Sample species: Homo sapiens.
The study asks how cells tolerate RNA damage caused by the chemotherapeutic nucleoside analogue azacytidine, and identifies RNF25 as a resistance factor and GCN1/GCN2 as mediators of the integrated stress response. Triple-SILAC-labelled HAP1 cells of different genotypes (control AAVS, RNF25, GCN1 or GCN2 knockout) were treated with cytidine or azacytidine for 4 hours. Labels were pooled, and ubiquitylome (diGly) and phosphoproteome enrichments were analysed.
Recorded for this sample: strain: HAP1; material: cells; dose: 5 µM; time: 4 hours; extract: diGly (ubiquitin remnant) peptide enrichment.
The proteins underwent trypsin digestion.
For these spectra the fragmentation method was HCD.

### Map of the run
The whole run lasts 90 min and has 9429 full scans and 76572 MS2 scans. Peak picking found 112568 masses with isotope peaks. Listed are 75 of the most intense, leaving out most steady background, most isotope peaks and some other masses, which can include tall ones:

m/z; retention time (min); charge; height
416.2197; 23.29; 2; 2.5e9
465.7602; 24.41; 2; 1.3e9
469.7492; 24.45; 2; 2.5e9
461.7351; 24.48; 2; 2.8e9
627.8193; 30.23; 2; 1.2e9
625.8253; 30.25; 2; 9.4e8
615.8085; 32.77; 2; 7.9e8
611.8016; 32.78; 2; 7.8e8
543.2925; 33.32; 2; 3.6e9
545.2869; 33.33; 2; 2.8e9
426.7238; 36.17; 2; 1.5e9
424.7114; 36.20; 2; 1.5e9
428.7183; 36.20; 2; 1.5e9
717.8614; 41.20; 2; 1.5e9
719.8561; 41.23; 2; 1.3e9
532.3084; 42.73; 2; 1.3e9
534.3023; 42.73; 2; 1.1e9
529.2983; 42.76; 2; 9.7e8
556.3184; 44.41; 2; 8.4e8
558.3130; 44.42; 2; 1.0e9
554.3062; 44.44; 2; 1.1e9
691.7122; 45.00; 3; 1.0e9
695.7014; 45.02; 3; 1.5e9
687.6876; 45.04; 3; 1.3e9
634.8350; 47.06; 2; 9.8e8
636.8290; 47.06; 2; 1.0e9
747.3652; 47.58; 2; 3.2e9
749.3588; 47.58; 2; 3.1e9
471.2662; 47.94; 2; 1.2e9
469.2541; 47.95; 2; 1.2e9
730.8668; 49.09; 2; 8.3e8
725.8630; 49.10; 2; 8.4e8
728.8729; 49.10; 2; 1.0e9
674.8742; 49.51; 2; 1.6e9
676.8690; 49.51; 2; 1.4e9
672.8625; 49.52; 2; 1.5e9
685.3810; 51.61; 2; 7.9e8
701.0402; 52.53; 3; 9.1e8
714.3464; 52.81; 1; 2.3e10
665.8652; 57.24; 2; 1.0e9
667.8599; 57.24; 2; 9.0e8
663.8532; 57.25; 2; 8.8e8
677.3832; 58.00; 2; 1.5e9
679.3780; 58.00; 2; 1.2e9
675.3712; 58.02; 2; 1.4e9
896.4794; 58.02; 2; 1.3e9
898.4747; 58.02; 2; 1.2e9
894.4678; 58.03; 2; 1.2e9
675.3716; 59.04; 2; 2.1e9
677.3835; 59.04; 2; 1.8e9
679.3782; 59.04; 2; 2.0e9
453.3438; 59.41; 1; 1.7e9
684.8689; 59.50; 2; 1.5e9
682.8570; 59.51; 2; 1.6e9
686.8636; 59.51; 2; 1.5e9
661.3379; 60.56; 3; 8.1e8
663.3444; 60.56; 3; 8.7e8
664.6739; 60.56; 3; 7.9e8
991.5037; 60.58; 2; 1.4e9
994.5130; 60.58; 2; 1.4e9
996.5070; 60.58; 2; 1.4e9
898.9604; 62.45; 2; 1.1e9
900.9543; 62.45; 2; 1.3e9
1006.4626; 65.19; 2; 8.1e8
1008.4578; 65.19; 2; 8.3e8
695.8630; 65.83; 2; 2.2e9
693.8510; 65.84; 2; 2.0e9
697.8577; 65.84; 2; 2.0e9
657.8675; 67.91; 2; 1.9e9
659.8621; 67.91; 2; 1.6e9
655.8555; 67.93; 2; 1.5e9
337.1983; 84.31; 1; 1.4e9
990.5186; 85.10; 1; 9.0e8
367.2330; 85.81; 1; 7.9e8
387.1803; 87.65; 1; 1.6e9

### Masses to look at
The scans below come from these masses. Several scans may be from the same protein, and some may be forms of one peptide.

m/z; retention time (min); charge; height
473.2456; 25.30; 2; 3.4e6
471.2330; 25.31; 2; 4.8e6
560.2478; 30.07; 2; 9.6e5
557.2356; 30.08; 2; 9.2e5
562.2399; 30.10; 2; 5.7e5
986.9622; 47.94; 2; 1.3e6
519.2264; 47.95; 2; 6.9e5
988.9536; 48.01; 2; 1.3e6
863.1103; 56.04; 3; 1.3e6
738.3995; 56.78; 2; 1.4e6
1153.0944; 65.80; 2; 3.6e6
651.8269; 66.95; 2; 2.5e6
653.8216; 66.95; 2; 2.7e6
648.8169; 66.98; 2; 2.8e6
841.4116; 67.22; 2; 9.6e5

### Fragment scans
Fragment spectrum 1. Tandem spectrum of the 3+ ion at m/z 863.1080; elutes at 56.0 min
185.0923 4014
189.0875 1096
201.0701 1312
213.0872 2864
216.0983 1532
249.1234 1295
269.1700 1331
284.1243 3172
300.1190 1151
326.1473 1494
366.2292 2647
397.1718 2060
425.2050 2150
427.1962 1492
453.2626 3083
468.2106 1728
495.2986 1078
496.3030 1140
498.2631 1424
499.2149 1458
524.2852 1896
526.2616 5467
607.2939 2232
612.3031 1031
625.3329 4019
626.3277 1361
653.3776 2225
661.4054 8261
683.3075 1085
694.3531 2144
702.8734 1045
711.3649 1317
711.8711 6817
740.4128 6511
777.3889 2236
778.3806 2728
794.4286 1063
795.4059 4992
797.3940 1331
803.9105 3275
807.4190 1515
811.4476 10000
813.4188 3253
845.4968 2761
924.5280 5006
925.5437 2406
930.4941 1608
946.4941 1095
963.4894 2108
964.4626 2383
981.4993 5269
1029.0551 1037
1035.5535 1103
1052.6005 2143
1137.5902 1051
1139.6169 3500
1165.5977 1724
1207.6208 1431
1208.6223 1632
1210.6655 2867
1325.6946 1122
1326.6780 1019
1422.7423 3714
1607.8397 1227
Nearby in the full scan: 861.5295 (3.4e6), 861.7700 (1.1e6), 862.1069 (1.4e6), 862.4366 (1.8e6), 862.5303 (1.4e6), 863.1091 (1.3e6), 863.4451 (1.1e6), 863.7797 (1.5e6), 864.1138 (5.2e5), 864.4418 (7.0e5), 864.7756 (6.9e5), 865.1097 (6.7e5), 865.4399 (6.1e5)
Ions assigned:
ion	m/z
y3 +SQK[Label:2H(4)]	366.2292
y4 +S	453.2626
y6 +SL	653.3776
y7 +S	740.4128
y8 +A	811.4476
y9 +L	924.5280
y10 +Q	1052.6005
y11 +S	1139.6169
y12 +A	1210.6655
y13 +D	1325.6946
y14 +P	1422.7423
y14²⁺	711.8711
y16²⁺ +PS	803.9105
b4	427.1962
b5 +V	526.2616
b6 +V	625.3329
b8 +ST	813.4188
b10 +PA	981.4993
b12 +PS	1165.5977
y8-NH3	794.4286
y10-NH3	1035.5535
y14-H2O²⁺	702.8734
b7-H2O	694.3531
b8-H2O	795.4059
b10-H2O	963.4894
b10-NH3	964.4626
a12	1137.5902
internal PS	185.0923
internal ST	189.0875
internal PD	213.0872
internal SQ	216.0983
internal PDA	284.1243
internal SPD	300.1190
internal PNN	326.1473
internal PSPD	397.1718
internal PSPDA	468.2106
internal PDASQ	499.2149
internal PNNVV	524.2852
internal PDASQL	612.3031
Top hit: TPNNVVSTPAPSPDASQLASSLSSQK[Label:2H(4)], near certain
From: LIM domain only protein 7 (LMO7, Q8WWI1)

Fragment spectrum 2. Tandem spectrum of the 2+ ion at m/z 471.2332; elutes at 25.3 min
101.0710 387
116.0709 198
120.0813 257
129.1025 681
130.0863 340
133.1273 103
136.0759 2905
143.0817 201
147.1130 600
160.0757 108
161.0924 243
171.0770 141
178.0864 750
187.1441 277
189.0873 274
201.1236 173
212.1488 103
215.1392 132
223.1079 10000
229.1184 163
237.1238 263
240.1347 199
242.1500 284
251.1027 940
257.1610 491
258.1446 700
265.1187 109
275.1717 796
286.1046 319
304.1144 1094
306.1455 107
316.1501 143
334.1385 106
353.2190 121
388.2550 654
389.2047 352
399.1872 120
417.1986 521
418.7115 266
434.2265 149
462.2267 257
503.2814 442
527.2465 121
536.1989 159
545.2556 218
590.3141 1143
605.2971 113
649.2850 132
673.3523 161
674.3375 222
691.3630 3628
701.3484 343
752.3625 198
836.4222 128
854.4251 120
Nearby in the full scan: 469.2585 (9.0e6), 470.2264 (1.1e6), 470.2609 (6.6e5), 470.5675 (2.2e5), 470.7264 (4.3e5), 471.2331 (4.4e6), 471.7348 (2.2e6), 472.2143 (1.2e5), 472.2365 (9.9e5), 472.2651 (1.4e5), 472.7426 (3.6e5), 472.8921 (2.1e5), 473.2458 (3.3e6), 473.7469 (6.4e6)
Ions assigned:
ion	m/z
y1 +K	147.1130
y2 +Q	275.1717
y3 +L	388.2550
y4 +D	503.2814
y5 +S	590.3141
y6 +T	691.3630
y7 +Y	854.4251
b2 +SY	251.1027
y1-H2O	129.1025
y1-NH3	130.0863
y2-H2O	257.1610
y2-NH3	258.1446
y6-H2O	673.3523
y6-NH3	674.3375
y7-H2O	836.4222
y7-H2O²⁺	418.7115
b3-H2O	334.1385
b5-H2O	536.1989
b6-H2O	649.2850
a2	223.1079
precursor-H2O²⁺	462.2267
internal TS-CO	161.0924
internal TS-H2O	171.0770
internal TS	189.0873
internal DL-CO	201.1236
internal DL	229.1184
internal YT-CO	237.1238
internal LQ	242.1500
internal YT	265.1187
internal TSD-H2O	286.1046
internal TSD	304.1144
internal SDL	316.1501
internal TSDL	417.1986
immonium Q	101.0710
immonium Y	136.0759
Top hit: SYTSDLQK, near certain
From: LIM domain only protein 7 (LMO7, Q8WWI1)

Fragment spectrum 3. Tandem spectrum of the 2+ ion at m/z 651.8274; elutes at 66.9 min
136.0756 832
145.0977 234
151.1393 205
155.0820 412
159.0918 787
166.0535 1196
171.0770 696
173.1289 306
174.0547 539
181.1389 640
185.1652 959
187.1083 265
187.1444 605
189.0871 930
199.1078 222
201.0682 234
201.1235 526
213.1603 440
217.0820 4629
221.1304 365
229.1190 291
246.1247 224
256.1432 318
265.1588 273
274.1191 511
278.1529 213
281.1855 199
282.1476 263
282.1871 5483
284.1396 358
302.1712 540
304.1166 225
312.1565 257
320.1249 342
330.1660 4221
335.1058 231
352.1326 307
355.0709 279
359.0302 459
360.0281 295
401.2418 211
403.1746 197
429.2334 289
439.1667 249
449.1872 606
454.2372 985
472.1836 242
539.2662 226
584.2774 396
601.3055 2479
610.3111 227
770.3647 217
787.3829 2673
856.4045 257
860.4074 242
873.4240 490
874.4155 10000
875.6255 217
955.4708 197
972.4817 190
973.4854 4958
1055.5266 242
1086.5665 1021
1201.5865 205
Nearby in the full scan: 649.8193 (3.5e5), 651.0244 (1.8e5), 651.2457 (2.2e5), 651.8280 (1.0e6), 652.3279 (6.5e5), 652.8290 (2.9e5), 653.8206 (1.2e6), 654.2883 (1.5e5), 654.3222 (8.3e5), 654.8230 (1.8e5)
Ions assigned:
ion	m/z
y1 +R[Label:13C(6)]	181.1389
y2 +T	282.1871
y4 +GD	454.2372
y5 +F	601.3055
y6 +W	787.3829
y7 +S	874.4155
y8 +V	973.4854
y9 +I	1086.5665
y10 +D	1201.5865
b2 +TD	217.0820
b3 +I	330.1660
b4 +V	429.2334
y2-NH3	265.1588
y5-NH3	584.2774
y7-H2O	856.4045
y8-H2O	955.4708
b3-H2O	312.1565
a2	189.0871
a3	302.1712
a4	401.2418
internal IV-CO	185.1652
internal VS	187.1083
internal DI-CO	201.1235
internal IV	213.1603
internal DI	229.1190
internal SW-CO	246.1247
internal SW	274.1191
internal FGD	320.1249
immonium W	159.0918
Top hit: TDIVSWFGDTR[Label:13C(6)], near certain
From: Zinc fingers and homeoboxes protein 1 (ZHX1, Q9UKY1)

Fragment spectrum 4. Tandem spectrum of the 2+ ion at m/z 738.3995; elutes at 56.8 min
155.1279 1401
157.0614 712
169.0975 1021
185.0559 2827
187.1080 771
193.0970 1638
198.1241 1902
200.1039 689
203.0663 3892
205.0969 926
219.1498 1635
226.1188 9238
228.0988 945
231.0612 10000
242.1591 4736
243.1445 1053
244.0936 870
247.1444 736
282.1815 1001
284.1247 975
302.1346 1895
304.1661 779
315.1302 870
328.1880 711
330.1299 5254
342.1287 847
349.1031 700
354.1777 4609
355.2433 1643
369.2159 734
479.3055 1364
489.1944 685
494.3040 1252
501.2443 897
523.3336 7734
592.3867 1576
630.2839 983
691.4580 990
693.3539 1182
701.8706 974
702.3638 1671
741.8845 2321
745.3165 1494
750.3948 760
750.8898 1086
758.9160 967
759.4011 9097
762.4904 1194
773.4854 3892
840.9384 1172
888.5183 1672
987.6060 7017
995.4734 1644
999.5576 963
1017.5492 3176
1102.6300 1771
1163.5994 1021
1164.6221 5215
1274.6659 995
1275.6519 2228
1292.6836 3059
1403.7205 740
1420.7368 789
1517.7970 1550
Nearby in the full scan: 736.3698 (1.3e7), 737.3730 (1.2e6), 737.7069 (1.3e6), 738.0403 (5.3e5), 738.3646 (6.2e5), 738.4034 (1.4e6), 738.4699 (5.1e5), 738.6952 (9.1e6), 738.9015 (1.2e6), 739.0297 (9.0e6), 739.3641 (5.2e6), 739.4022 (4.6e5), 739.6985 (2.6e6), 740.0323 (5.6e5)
Ions assigned:
ion	m/z
y5	479.3055
y6 +L	592.3867
y7 +V	691.4580
y8 +A	762.4904
y10 +PQ	987.6060
y10²⁺	494.3040
y11 +D	1102.6300
b5	489.1944
b2-H2O	157.0614
b3-H2O	228.0988
Top hit: SSAQDPQAVLGALGR[Label:13C(6)], very likely
From: Valine--tRNA ligase (VARS1, P26640)

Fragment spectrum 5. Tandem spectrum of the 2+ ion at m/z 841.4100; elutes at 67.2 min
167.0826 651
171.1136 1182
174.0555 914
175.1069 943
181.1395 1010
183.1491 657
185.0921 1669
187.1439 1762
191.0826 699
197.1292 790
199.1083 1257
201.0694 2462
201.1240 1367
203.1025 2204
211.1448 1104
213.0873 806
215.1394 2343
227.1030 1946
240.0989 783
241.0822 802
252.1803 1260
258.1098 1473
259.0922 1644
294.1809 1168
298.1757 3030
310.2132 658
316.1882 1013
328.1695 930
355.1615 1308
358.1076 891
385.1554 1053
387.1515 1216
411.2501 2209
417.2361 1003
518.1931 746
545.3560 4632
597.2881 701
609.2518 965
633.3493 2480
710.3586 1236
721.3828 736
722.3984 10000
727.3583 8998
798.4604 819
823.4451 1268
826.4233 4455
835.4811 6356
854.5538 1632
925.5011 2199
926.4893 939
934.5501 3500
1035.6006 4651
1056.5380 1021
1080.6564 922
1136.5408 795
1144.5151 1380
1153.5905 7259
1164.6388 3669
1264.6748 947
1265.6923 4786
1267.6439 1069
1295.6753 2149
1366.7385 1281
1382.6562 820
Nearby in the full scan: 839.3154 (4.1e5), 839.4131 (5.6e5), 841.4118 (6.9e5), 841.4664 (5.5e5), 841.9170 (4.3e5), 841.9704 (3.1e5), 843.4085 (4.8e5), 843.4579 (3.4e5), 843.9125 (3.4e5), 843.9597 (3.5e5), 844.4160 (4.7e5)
Ions assigned:
ion	m/z
y5	727.3583
y6 +V	826.4233
y7 +V	925.5011
y8 +M	1056.5380
y9 +P	1153.5905
y10 +N	1267.6439
y11 +D	1382.6562
b2 +GI	171.1136
b6-NH3	609.2518
internal VPL	310.2132
internal PMV	328.1695
Top hit: GIEDNPMVVPLC[+125.0477]NR, very likely
From: Valine--tRNA ligase (VARS1, P26640)

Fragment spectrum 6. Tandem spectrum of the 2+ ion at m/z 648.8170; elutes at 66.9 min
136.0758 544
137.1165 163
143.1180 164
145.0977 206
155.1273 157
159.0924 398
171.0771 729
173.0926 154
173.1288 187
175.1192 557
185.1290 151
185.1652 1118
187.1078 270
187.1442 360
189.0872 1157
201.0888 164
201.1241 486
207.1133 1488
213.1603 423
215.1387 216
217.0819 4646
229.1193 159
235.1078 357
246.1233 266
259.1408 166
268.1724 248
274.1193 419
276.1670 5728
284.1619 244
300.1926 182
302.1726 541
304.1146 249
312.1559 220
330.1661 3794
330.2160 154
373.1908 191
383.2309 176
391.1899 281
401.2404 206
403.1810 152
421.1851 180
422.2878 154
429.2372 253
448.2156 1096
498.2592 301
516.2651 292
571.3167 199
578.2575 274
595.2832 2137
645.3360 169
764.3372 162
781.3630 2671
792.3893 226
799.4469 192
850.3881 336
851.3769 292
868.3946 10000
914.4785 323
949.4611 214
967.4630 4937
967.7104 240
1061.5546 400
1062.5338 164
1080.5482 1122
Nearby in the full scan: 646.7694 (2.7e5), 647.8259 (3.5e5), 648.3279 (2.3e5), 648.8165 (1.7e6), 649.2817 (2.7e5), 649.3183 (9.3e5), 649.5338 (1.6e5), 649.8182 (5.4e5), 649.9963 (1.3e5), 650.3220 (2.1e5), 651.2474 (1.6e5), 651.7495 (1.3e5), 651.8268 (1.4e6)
Compared with scan 3, the neutral mass is about 6.02 Da lighter. The peaks in common include that scan's b2, b3 and b4. Moved by the same mass: that scan's y1 to 175.1192, y2 to 276.1670, y4 to 448.2156, y5 to 595.2832, y6 to 781.3630.
Ions assigned:
ion	m/z
y1 +R	175.1192
y2 +T	276.1670
y3 +D	391.1899
y4 +G	448.2156
y5 +F	595.2832
y6 +W	781.3630
y7 +S	868.3946
y8 +V	967.4630
y9 +I	1080.5482
b2 +TD	217.0819
b3 +I	330.1661
b4 +V	429.2372
b5 +S	516.2651
y2-NH3	259.1408
y5-NH3	578.2575
y6-NH3	764.3372
y7-H2O	850.3881
y8-H2O	949.4611
y9-H2O	1062.5338
b3-H2O	312.1559
b5-H2O	498.2592
a2	189.0872
a3	302.1726
a4	401.2404
internal IV-CO	185.1652
internal VS	187.1078
internal DI-CO	201.1241
internal IV	213.1603
internal DI	229.1193
internal SW-CO	246.1233
internal SW	274.1193
internal IVS	300.1926
internal SWF	421.1851
immonium W	159.0924
Top hit: TDIVSWFGDTR, near certain
From: Zinc fingers and homeoboxes protein 1 (ZHX1, Q9UKY1)

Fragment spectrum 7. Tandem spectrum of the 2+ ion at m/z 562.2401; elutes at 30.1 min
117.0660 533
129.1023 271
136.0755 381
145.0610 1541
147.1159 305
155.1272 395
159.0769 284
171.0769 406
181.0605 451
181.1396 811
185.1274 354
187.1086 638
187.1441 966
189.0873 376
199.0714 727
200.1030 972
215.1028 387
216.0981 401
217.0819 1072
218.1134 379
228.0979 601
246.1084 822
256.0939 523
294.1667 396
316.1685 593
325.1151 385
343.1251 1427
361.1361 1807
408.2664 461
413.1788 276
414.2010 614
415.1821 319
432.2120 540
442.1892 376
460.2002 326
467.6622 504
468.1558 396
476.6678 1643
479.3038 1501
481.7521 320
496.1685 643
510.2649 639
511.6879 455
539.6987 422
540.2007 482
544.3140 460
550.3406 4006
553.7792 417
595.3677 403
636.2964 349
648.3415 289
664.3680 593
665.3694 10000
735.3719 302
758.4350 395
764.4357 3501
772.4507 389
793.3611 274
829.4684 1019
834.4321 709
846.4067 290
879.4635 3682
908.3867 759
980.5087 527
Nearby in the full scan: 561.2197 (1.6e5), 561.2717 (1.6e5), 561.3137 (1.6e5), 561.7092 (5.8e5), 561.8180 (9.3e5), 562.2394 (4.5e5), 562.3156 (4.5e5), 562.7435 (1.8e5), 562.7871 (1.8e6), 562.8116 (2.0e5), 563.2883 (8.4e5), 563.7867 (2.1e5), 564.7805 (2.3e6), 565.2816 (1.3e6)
Ions assigned:
ion	m/z
y1 +R[Label:13C(6)15N(4)]	185.1274
y2 +M	316.1685
y6	793.3611
y7 +D	908.3867
b2 +SQ	216.0981
b2-NH3	199.0714
Top hit: SQDQFSDMR[Label:13C(6)15N(4)], long shot
From: LIM domain only protein 7 (LMO7, Q8WWI1), if the peptide is right

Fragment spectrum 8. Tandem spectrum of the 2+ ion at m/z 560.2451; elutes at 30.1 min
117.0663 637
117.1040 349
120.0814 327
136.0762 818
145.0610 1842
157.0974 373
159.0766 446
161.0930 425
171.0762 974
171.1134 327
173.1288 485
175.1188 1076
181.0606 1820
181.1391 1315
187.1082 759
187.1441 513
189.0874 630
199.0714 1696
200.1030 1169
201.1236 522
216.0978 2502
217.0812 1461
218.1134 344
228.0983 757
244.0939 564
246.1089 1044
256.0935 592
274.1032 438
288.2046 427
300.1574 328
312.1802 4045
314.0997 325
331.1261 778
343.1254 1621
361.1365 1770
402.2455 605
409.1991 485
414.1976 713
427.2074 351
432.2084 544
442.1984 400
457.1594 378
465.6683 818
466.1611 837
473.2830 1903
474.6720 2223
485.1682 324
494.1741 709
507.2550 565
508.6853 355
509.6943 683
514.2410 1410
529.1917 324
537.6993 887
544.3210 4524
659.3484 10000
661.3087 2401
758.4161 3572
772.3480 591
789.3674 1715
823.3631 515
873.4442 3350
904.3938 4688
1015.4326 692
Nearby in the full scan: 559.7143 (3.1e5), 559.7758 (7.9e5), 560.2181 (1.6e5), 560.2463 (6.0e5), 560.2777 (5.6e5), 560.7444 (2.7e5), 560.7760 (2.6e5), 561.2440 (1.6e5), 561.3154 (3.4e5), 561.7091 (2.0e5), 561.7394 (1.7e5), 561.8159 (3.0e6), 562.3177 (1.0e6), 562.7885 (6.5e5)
Ions assigned:
ion	m/z
y1 +R[Label:13C(6)]	181.1391
y2 +M	312.1802
y3 +D	427.2074
y4 +S	514.2410
y5 +F	661.3087
y6 +Q	789.3674
y7 +D	904.3938
b2 +SQ	216.0978
b3 +D	331.1261
y3-H2O	409.1991
y6-NH3	772.3480
y8-NH3	1015.4326
b2-NH3	199.0714
b3-NH3	314.0997
immonium F	120.0814
Top hit: SQDQFSDMR[Label:13C(6)], near certain
From: LIM domain only protein 7 (LMO7, Q8WWI1)

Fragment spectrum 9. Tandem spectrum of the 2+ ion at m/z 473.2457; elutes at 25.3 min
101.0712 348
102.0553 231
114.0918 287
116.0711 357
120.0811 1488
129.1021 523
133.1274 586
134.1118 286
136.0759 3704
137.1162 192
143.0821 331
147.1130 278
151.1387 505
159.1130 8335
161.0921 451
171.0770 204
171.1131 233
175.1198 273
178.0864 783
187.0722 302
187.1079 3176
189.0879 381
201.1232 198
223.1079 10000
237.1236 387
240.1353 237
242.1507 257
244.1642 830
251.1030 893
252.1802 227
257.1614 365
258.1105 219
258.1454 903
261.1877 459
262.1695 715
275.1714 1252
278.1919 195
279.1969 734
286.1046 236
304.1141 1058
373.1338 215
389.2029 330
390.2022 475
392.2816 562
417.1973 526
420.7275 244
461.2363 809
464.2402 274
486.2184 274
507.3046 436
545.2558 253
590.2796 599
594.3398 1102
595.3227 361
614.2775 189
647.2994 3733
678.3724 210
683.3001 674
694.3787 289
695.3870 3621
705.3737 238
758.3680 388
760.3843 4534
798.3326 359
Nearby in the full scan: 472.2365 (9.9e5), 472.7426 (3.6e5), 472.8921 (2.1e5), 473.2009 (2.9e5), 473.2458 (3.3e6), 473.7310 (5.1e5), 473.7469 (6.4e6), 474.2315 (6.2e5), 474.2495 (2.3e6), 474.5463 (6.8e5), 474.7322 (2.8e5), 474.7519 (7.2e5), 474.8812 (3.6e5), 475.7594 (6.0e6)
Against scan 2, the neutral mass is about 4.02 Da heavier. Recurring here: that scan's b2. Shifted by that mass: that scan's y1 to 151.1387, y2 to 279.1969, y3 to 392.2816, y4 to 507.3046, y5 to 594.3398.
Ions assigned:
ion	m/z
y1 +K[Label:2H(4)]	151.1387
y2 +Q	279.1969
y3 +L	392.2816
y4 +D	507.3046
y5 +S	594.3398
y6 +T	695.3870
b2 +SY	251.1030
y1-H2O	133.1274
y1-NH3	134.1118
y2-H2O	261.1877
y2-NH3	262.1695
y7-H2O²⁺	420.7275
a2	223.1079
precursor-H2O²⁺	464.2402
internal TSD-H2O	286.1046
internal TSD	304.1141
internal TSDL	417.1973
immonium Q	101.0712
immonium Y	136.0759
Top hit: SYTSDLQK[Label:2H(4)], near certain
From: LIM domain only protein 7 (LMO7, Q8WWI1)

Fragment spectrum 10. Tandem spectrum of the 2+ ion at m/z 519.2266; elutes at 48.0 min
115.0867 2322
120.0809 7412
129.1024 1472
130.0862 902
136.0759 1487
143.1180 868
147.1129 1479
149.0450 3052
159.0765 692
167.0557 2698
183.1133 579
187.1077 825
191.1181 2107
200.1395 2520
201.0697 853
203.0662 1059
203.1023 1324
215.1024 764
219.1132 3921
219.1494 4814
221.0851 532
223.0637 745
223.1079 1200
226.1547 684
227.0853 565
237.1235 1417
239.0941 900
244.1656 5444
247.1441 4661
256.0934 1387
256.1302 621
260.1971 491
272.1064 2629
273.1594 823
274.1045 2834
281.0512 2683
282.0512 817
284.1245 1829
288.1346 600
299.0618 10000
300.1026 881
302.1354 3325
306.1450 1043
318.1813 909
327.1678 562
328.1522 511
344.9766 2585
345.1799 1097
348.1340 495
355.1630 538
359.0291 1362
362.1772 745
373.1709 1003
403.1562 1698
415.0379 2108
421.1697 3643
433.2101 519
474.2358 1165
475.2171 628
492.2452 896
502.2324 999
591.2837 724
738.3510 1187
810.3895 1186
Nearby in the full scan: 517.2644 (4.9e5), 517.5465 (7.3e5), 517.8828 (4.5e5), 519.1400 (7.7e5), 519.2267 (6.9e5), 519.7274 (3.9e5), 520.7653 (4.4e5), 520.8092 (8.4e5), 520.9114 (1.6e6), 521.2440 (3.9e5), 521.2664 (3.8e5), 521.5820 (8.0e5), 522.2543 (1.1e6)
Ions assigned:
ion	m/z
y1 +K	147.1129
y2 +P	244.1656
y5 +TMD	591.2837
y6 +F	738.3510
b2 +AC[+125.0477]	300.1026
y1-H2O	129.1024
y1-NH3	130.0862
y2-H2O	226.1547
a2	272.1064
immonium F	120.0809
Top hit: AC[+125.0477]FTMDPK, very likely
From: Valine--tRNA ligase (VARS1, P26640)

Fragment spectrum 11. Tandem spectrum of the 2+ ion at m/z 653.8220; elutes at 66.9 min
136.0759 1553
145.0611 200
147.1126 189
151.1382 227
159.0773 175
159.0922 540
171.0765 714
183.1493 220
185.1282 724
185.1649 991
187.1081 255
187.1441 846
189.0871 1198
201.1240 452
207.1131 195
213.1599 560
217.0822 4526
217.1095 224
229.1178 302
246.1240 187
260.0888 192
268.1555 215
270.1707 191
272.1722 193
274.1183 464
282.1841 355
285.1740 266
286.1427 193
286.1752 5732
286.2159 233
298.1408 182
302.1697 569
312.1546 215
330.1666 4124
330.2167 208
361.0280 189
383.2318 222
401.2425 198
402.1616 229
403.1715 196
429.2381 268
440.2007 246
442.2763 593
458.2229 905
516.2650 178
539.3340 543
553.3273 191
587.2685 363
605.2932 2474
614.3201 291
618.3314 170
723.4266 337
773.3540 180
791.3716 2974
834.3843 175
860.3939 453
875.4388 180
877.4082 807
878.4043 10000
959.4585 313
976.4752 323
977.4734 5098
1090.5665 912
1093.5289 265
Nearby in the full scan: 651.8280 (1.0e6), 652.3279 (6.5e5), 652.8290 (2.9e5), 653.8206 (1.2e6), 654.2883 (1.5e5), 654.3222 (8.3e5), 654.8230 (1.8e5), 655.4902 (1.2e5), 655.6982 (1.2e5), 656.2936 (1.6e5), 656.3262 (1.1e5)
Against scan 6, the neutral mass is about 10.01 Da heavier. Recurring here: scan 6's b2, b3, b4 and b5. Shifted by that mass: that scan's y1 to 185.1282, y2 to 286.1752, y4 to 458.2229, y5 to 605.2932, y6 to 791.3716.
Ions assigned:
ion	m/z
y1 +R[Label:13C(6)15N(4)]	185.1282
y2 +T	286.1752
y4 +GD	458.2229
y5 +F	605.2932
y6 +W	791.3716
y7 +S	878.4043
y8 +V	977.4734
y9 +I	1090.5665
b2 +TD	217.0822
b3 +I	330.1666
b4 +V	429.2381
b5 +S	516.2650
y7-H2O	860.3939
y8-H2O	959.4585
b3-H2O	312.1546
a2	189.0871
a3	302.1697
a4	401.2425
internal IV-CO	185.1649
internal VS	187.1081
internal DI-CO	201.1240
internal IV	213.1599
internal DI	229.1178
internal SW-CO	246.1240
internal SW	274.1183
immonium W	159.0922
Top hit: TDIVSWFGDTR[Label:13C(6)15N(4)], near certain
From: Zinc fingers and homeoboxes protein 1 (ZHX1, Q9UKY1)

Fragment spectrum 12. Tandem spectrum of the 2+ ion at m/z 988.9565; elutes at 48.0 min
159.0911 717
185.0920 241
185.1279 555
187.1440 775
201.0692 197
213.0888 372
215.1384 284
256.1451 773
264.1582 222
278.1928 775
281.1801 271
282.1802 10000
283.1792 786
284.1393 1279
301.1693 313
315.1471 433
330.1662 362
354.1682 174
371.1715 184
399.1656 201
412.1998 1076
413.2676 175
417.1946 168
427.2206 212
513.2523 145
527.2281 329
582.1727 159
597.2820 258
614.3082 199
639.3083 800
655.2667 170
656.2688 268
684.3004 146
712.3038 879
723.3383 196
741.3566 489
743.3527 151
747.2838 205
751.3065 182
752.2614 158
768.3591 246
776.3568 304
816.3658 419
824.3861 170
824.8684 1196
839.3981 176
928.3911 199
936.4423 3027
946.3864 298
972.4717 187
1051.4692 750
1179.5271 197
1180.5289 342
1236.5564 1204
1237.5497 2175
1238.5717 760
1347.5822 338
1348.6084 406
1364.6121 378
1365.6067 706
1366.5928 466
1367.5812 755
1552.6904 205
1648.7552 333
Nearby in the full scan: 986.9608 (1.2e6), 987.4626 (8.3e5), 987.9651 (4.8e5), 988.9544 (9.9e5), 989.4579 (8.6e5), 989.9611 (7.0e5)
Ions assigned:
ion	m/z
y1 +R[Label:13C(6)15N(4)]	185.1279
y2 +P	282.1802
y6	639.3083
y7 +E	768.3591
y8 +A	839.3981
y9 +P	936.4423
y10 +D	1051.4692
y11 +Q	1179.5271
y12 +G	1236.5564
y13 +Q	1364.6121
b2 +TL	215.1384
b3 +D	330.1662
b4 +P	427.2206
b6 +WQ	741.3566
y13-NH3	1347.5822
b6-H2O	723.3383
a2	187.1440
internal DP-CO	185.0920
internal DP	213.0888
internal PW-CO	256.1451
internal PW	284.1393
internal WQ	315.1471
internal DPW	399.1656
internal PWQ	412.1998
internal DPWQ	527.2281
internal PWQGQ	597.2820
internal PWQGQD	712.3038
immonium W	159.0911
Top hit: TLDPWQGQDPAEGGQDPR[Label:13C(6)15N(4)], near certain
From: PAS domain-containing serine/threonine-protein kinase (PASK, Q96RG2)

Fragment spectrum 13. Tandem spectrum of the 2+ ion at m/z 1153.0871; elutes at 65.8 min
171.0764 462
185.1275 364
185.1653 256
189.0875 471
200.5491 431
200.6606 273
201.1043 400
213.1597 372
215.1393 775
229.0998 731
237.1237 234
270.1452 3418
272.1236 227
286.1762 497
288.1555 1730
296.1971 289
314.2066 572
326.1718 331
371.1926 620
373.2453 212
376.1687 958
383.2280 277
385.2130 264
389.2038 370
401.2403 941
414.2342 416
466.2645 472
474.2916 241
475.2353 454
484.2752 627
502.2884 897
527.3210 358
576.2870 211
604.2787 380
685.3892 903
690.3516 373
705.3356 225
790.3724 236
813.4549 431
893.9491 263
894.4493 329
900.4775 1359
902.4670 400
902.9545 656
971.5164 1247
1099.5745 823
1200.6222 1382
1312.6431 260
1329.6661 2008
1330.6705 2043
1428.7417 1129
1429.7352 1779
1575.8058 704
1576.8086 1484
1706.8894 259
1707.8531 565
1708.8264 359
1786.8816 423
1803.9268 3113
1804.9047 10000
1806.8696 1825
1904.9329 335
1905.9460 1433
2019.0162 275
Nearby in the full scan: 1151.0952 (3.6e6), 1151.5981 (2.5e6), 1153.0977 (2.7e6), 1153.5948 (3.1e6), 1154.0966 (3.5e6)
Ions assigned: nothing assigned
Top hit: no confident match

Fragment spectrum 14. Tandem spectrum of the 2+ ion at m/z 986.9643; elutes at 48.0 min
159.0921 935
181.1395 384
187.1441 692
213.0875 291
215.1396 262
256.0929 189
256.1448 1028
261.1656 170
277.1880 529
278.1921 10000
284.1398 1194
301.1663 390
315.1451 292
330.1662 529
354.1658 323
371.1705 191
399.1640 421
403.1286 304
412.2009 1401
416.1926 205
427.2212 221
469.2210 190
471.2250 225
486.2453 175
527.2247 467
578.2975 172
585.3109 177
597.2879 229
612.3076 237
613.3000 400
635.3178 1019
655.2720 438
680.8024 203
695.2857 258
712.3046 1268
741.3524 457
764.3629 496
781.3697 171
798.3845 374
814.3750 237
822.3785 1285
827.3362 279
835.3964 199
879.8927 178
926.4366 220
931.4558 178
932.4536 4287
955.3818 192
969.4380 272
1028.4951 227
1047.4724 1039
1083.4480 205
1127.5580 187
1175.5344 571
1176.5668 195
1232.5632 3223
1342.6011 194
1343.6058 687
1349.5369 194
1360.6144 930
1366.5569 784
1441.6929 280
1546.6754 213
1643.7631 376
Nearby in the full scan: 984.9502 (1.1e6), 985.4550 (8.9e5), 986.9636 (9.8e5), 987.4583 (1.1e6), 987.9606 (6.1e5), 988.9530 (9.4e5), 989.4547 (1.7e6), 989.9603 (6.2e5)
Relative to scan 12, the neutral mass is about 3.98 Da lighter. The peaks in common include that scan's b2, b3, b4 and b6. Shifted by that mass: scan 12's y1 to 181.1395, y2 to 278.1921, y6 to 635.3178, y7 to 764.3629, y8 to 835.3964.
Ions assigned:
ion	m/z
y1 +R[Label:13C(6)]	181.1395
y2 +P	278.1921
y5 +GQD	578.2975
y6 +G	635.3178
y7 +E	764.3629
y8 +A	835.3964
y9 +P	932.4536
y10 +D	1047.4724
y11 +Q	1175.5344
y12 +G	1232.5632
y13 +Q	1360.6144
y13²⁺	680.8024
y14 +W	1546.6754
y15 +P	1643.7631
y15²⁺	822.3785
y16²⁺ +D	879.8927
b2 +TL	215.1396
b3 +D	330.1662
b4 +P	427.2212
b5 +W	613.3000
b6 +Q	741.3524
b7 +G	798.3845
b8 +Q	926.4366
y2-NH3	261.1656
y13-H2O	1342.6011
y13-NH3	1343.6058
a2	187.1441
internal DP	213.0875
internal PW-CO	256.1448
internal PW	284.1398
internal WQ	315.1451
internal DPW	399.1640
internal PWQ	412.2009
internal PWQG	469.2210
internal DPWQ	527.2247
internal PWQGQD	712.3046
immonium W	159.0921
Top hit: TLDPWQGQDPAEGGQDPR[Label:13C(6)], near certain
From: PAS domain-containing serine/threonine-protein kinase (PASK, Q96RG2)

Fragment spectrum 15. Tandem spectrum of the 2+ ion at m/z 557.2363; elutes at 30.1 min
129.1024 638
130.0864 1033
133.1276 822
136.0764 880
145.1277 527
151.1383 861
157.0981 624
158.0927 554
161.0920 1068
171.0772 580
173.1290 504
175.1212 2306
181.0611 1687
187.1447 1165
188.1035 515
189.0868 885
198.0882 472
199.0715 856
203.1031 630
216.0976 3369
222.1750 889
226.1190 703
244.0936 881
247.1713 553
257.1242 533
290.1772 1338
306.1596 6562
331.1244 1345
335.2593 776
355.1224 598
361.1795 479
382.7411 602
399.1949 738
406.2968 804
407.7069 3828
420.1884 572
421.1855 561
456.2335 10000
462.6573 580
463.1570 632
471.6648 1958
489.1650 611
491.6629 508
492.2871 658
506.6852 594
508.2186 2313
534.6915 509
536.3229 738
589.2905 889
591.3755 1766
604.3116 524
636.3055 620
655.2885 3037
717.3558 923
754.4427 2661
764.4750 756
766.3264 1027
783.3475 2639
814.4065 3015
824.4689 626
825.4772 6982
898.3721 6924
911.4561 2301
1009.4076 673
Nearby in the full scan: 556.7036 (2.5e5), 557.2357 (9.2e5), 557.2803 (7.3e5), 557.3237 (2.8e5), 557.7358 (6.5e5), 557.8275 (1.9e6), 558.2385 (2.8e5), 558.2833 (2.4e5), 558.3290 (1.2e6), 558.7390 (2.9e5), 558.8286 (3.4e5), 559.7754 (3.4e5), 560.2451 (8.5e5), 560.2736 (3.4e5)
Relative to scan 8, this peptide measures about 6.02 Da lighter. Recurring here: scan 8's b2 and b3. Shifted by that mass: scan 8's y1 to 175.1212, y2 to 306.1596, y3 to 421.1855, y4 to 508.2186, y5 to 655.2885.
Ions assigned:
ion	m/z
y1 +R	175.1212
y2 +M	306.1596
y3 +D	421.1855
y4 +S	508.2186
y5 +F	655.2885
y6 +Q	783.3475
y7 +D	898.3721
b2 +SQ	216.0976
b3 +D	331.1244
y1-NH3	158.0927
y6-NH3	766.3264
y8-NH3	1009.4076
b2-H2O	198.0882
b2-NH3	199.0715
a2	188.1035
Top hit: SQDQFSDMR, near certain
From: LIM domain only protein 7 (LMO7, Q8WWI1)

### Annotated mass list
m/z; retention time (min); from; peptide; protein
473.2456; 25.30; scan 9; SYTSDLQK[Label:2H(4)]; LMO7
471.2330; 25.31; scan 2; SYTSDLQK; LMO7
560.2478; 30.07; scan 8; SQDQFSDMR[Label:13C(6)]; LMO7
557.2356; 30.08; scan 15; SQDQFSDMR; LMO7
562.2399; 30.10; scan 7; SQDQFSDMR[Label:13C(6)15N(4)] (only a guess); LMO7, if the peptide is right
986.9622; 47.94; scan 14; TLDPWQGQDPAEGGQDPR[Label:13C(6)]; PASK
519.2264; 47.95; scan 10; AC[+125.0477]FTMDPK; VARS1
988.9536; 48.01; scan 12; TLDPWQGQDPAEGGQDPR[Label:13C(6)15N(4)]; PASK
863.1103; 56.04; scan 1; TPNNVVSTPAPSPDASQLASSLSSQK[Label:2H(4)]; LMO7
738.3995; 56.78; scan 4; SSAQDPQAVLGALGR[Label:13C(6)]; VARS1
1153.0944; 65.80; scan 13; unknown; -
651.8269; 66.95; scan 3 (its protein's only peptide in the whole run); TDIVSWFGDTR[Label:13C(6)]; ZHX1 (rests on one peptide)
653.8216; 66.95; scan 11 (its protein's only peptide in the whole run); TDIVSWFGDTR[Label:13C(6)15N(4)]; ZHX1 (rests on one peptide)
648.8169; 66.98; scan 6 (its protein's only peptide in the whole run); TDIVSWFGDTR; ZHX1 (rests on one peptide)
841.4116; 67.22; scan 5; GIEDNPMVVPLC[+125.0477]NR; VARS1

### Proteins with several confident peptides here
- Scans 1, 2, 8, 9 and 15: 3 peptides of LIM domain only protein 7 (LMO7, Q8WWI1). These scans cover residues 751-758, 949-974 and 1034-1042 of its 1683 residues. Scan 7 may belong here too.
- Scans 4, 5 and 10: 3 peptides of Valine--tRNA ligase (VARS1, P26640). These scans cover residues 123-137, 443-450 and 652-665 of its 1264 residues.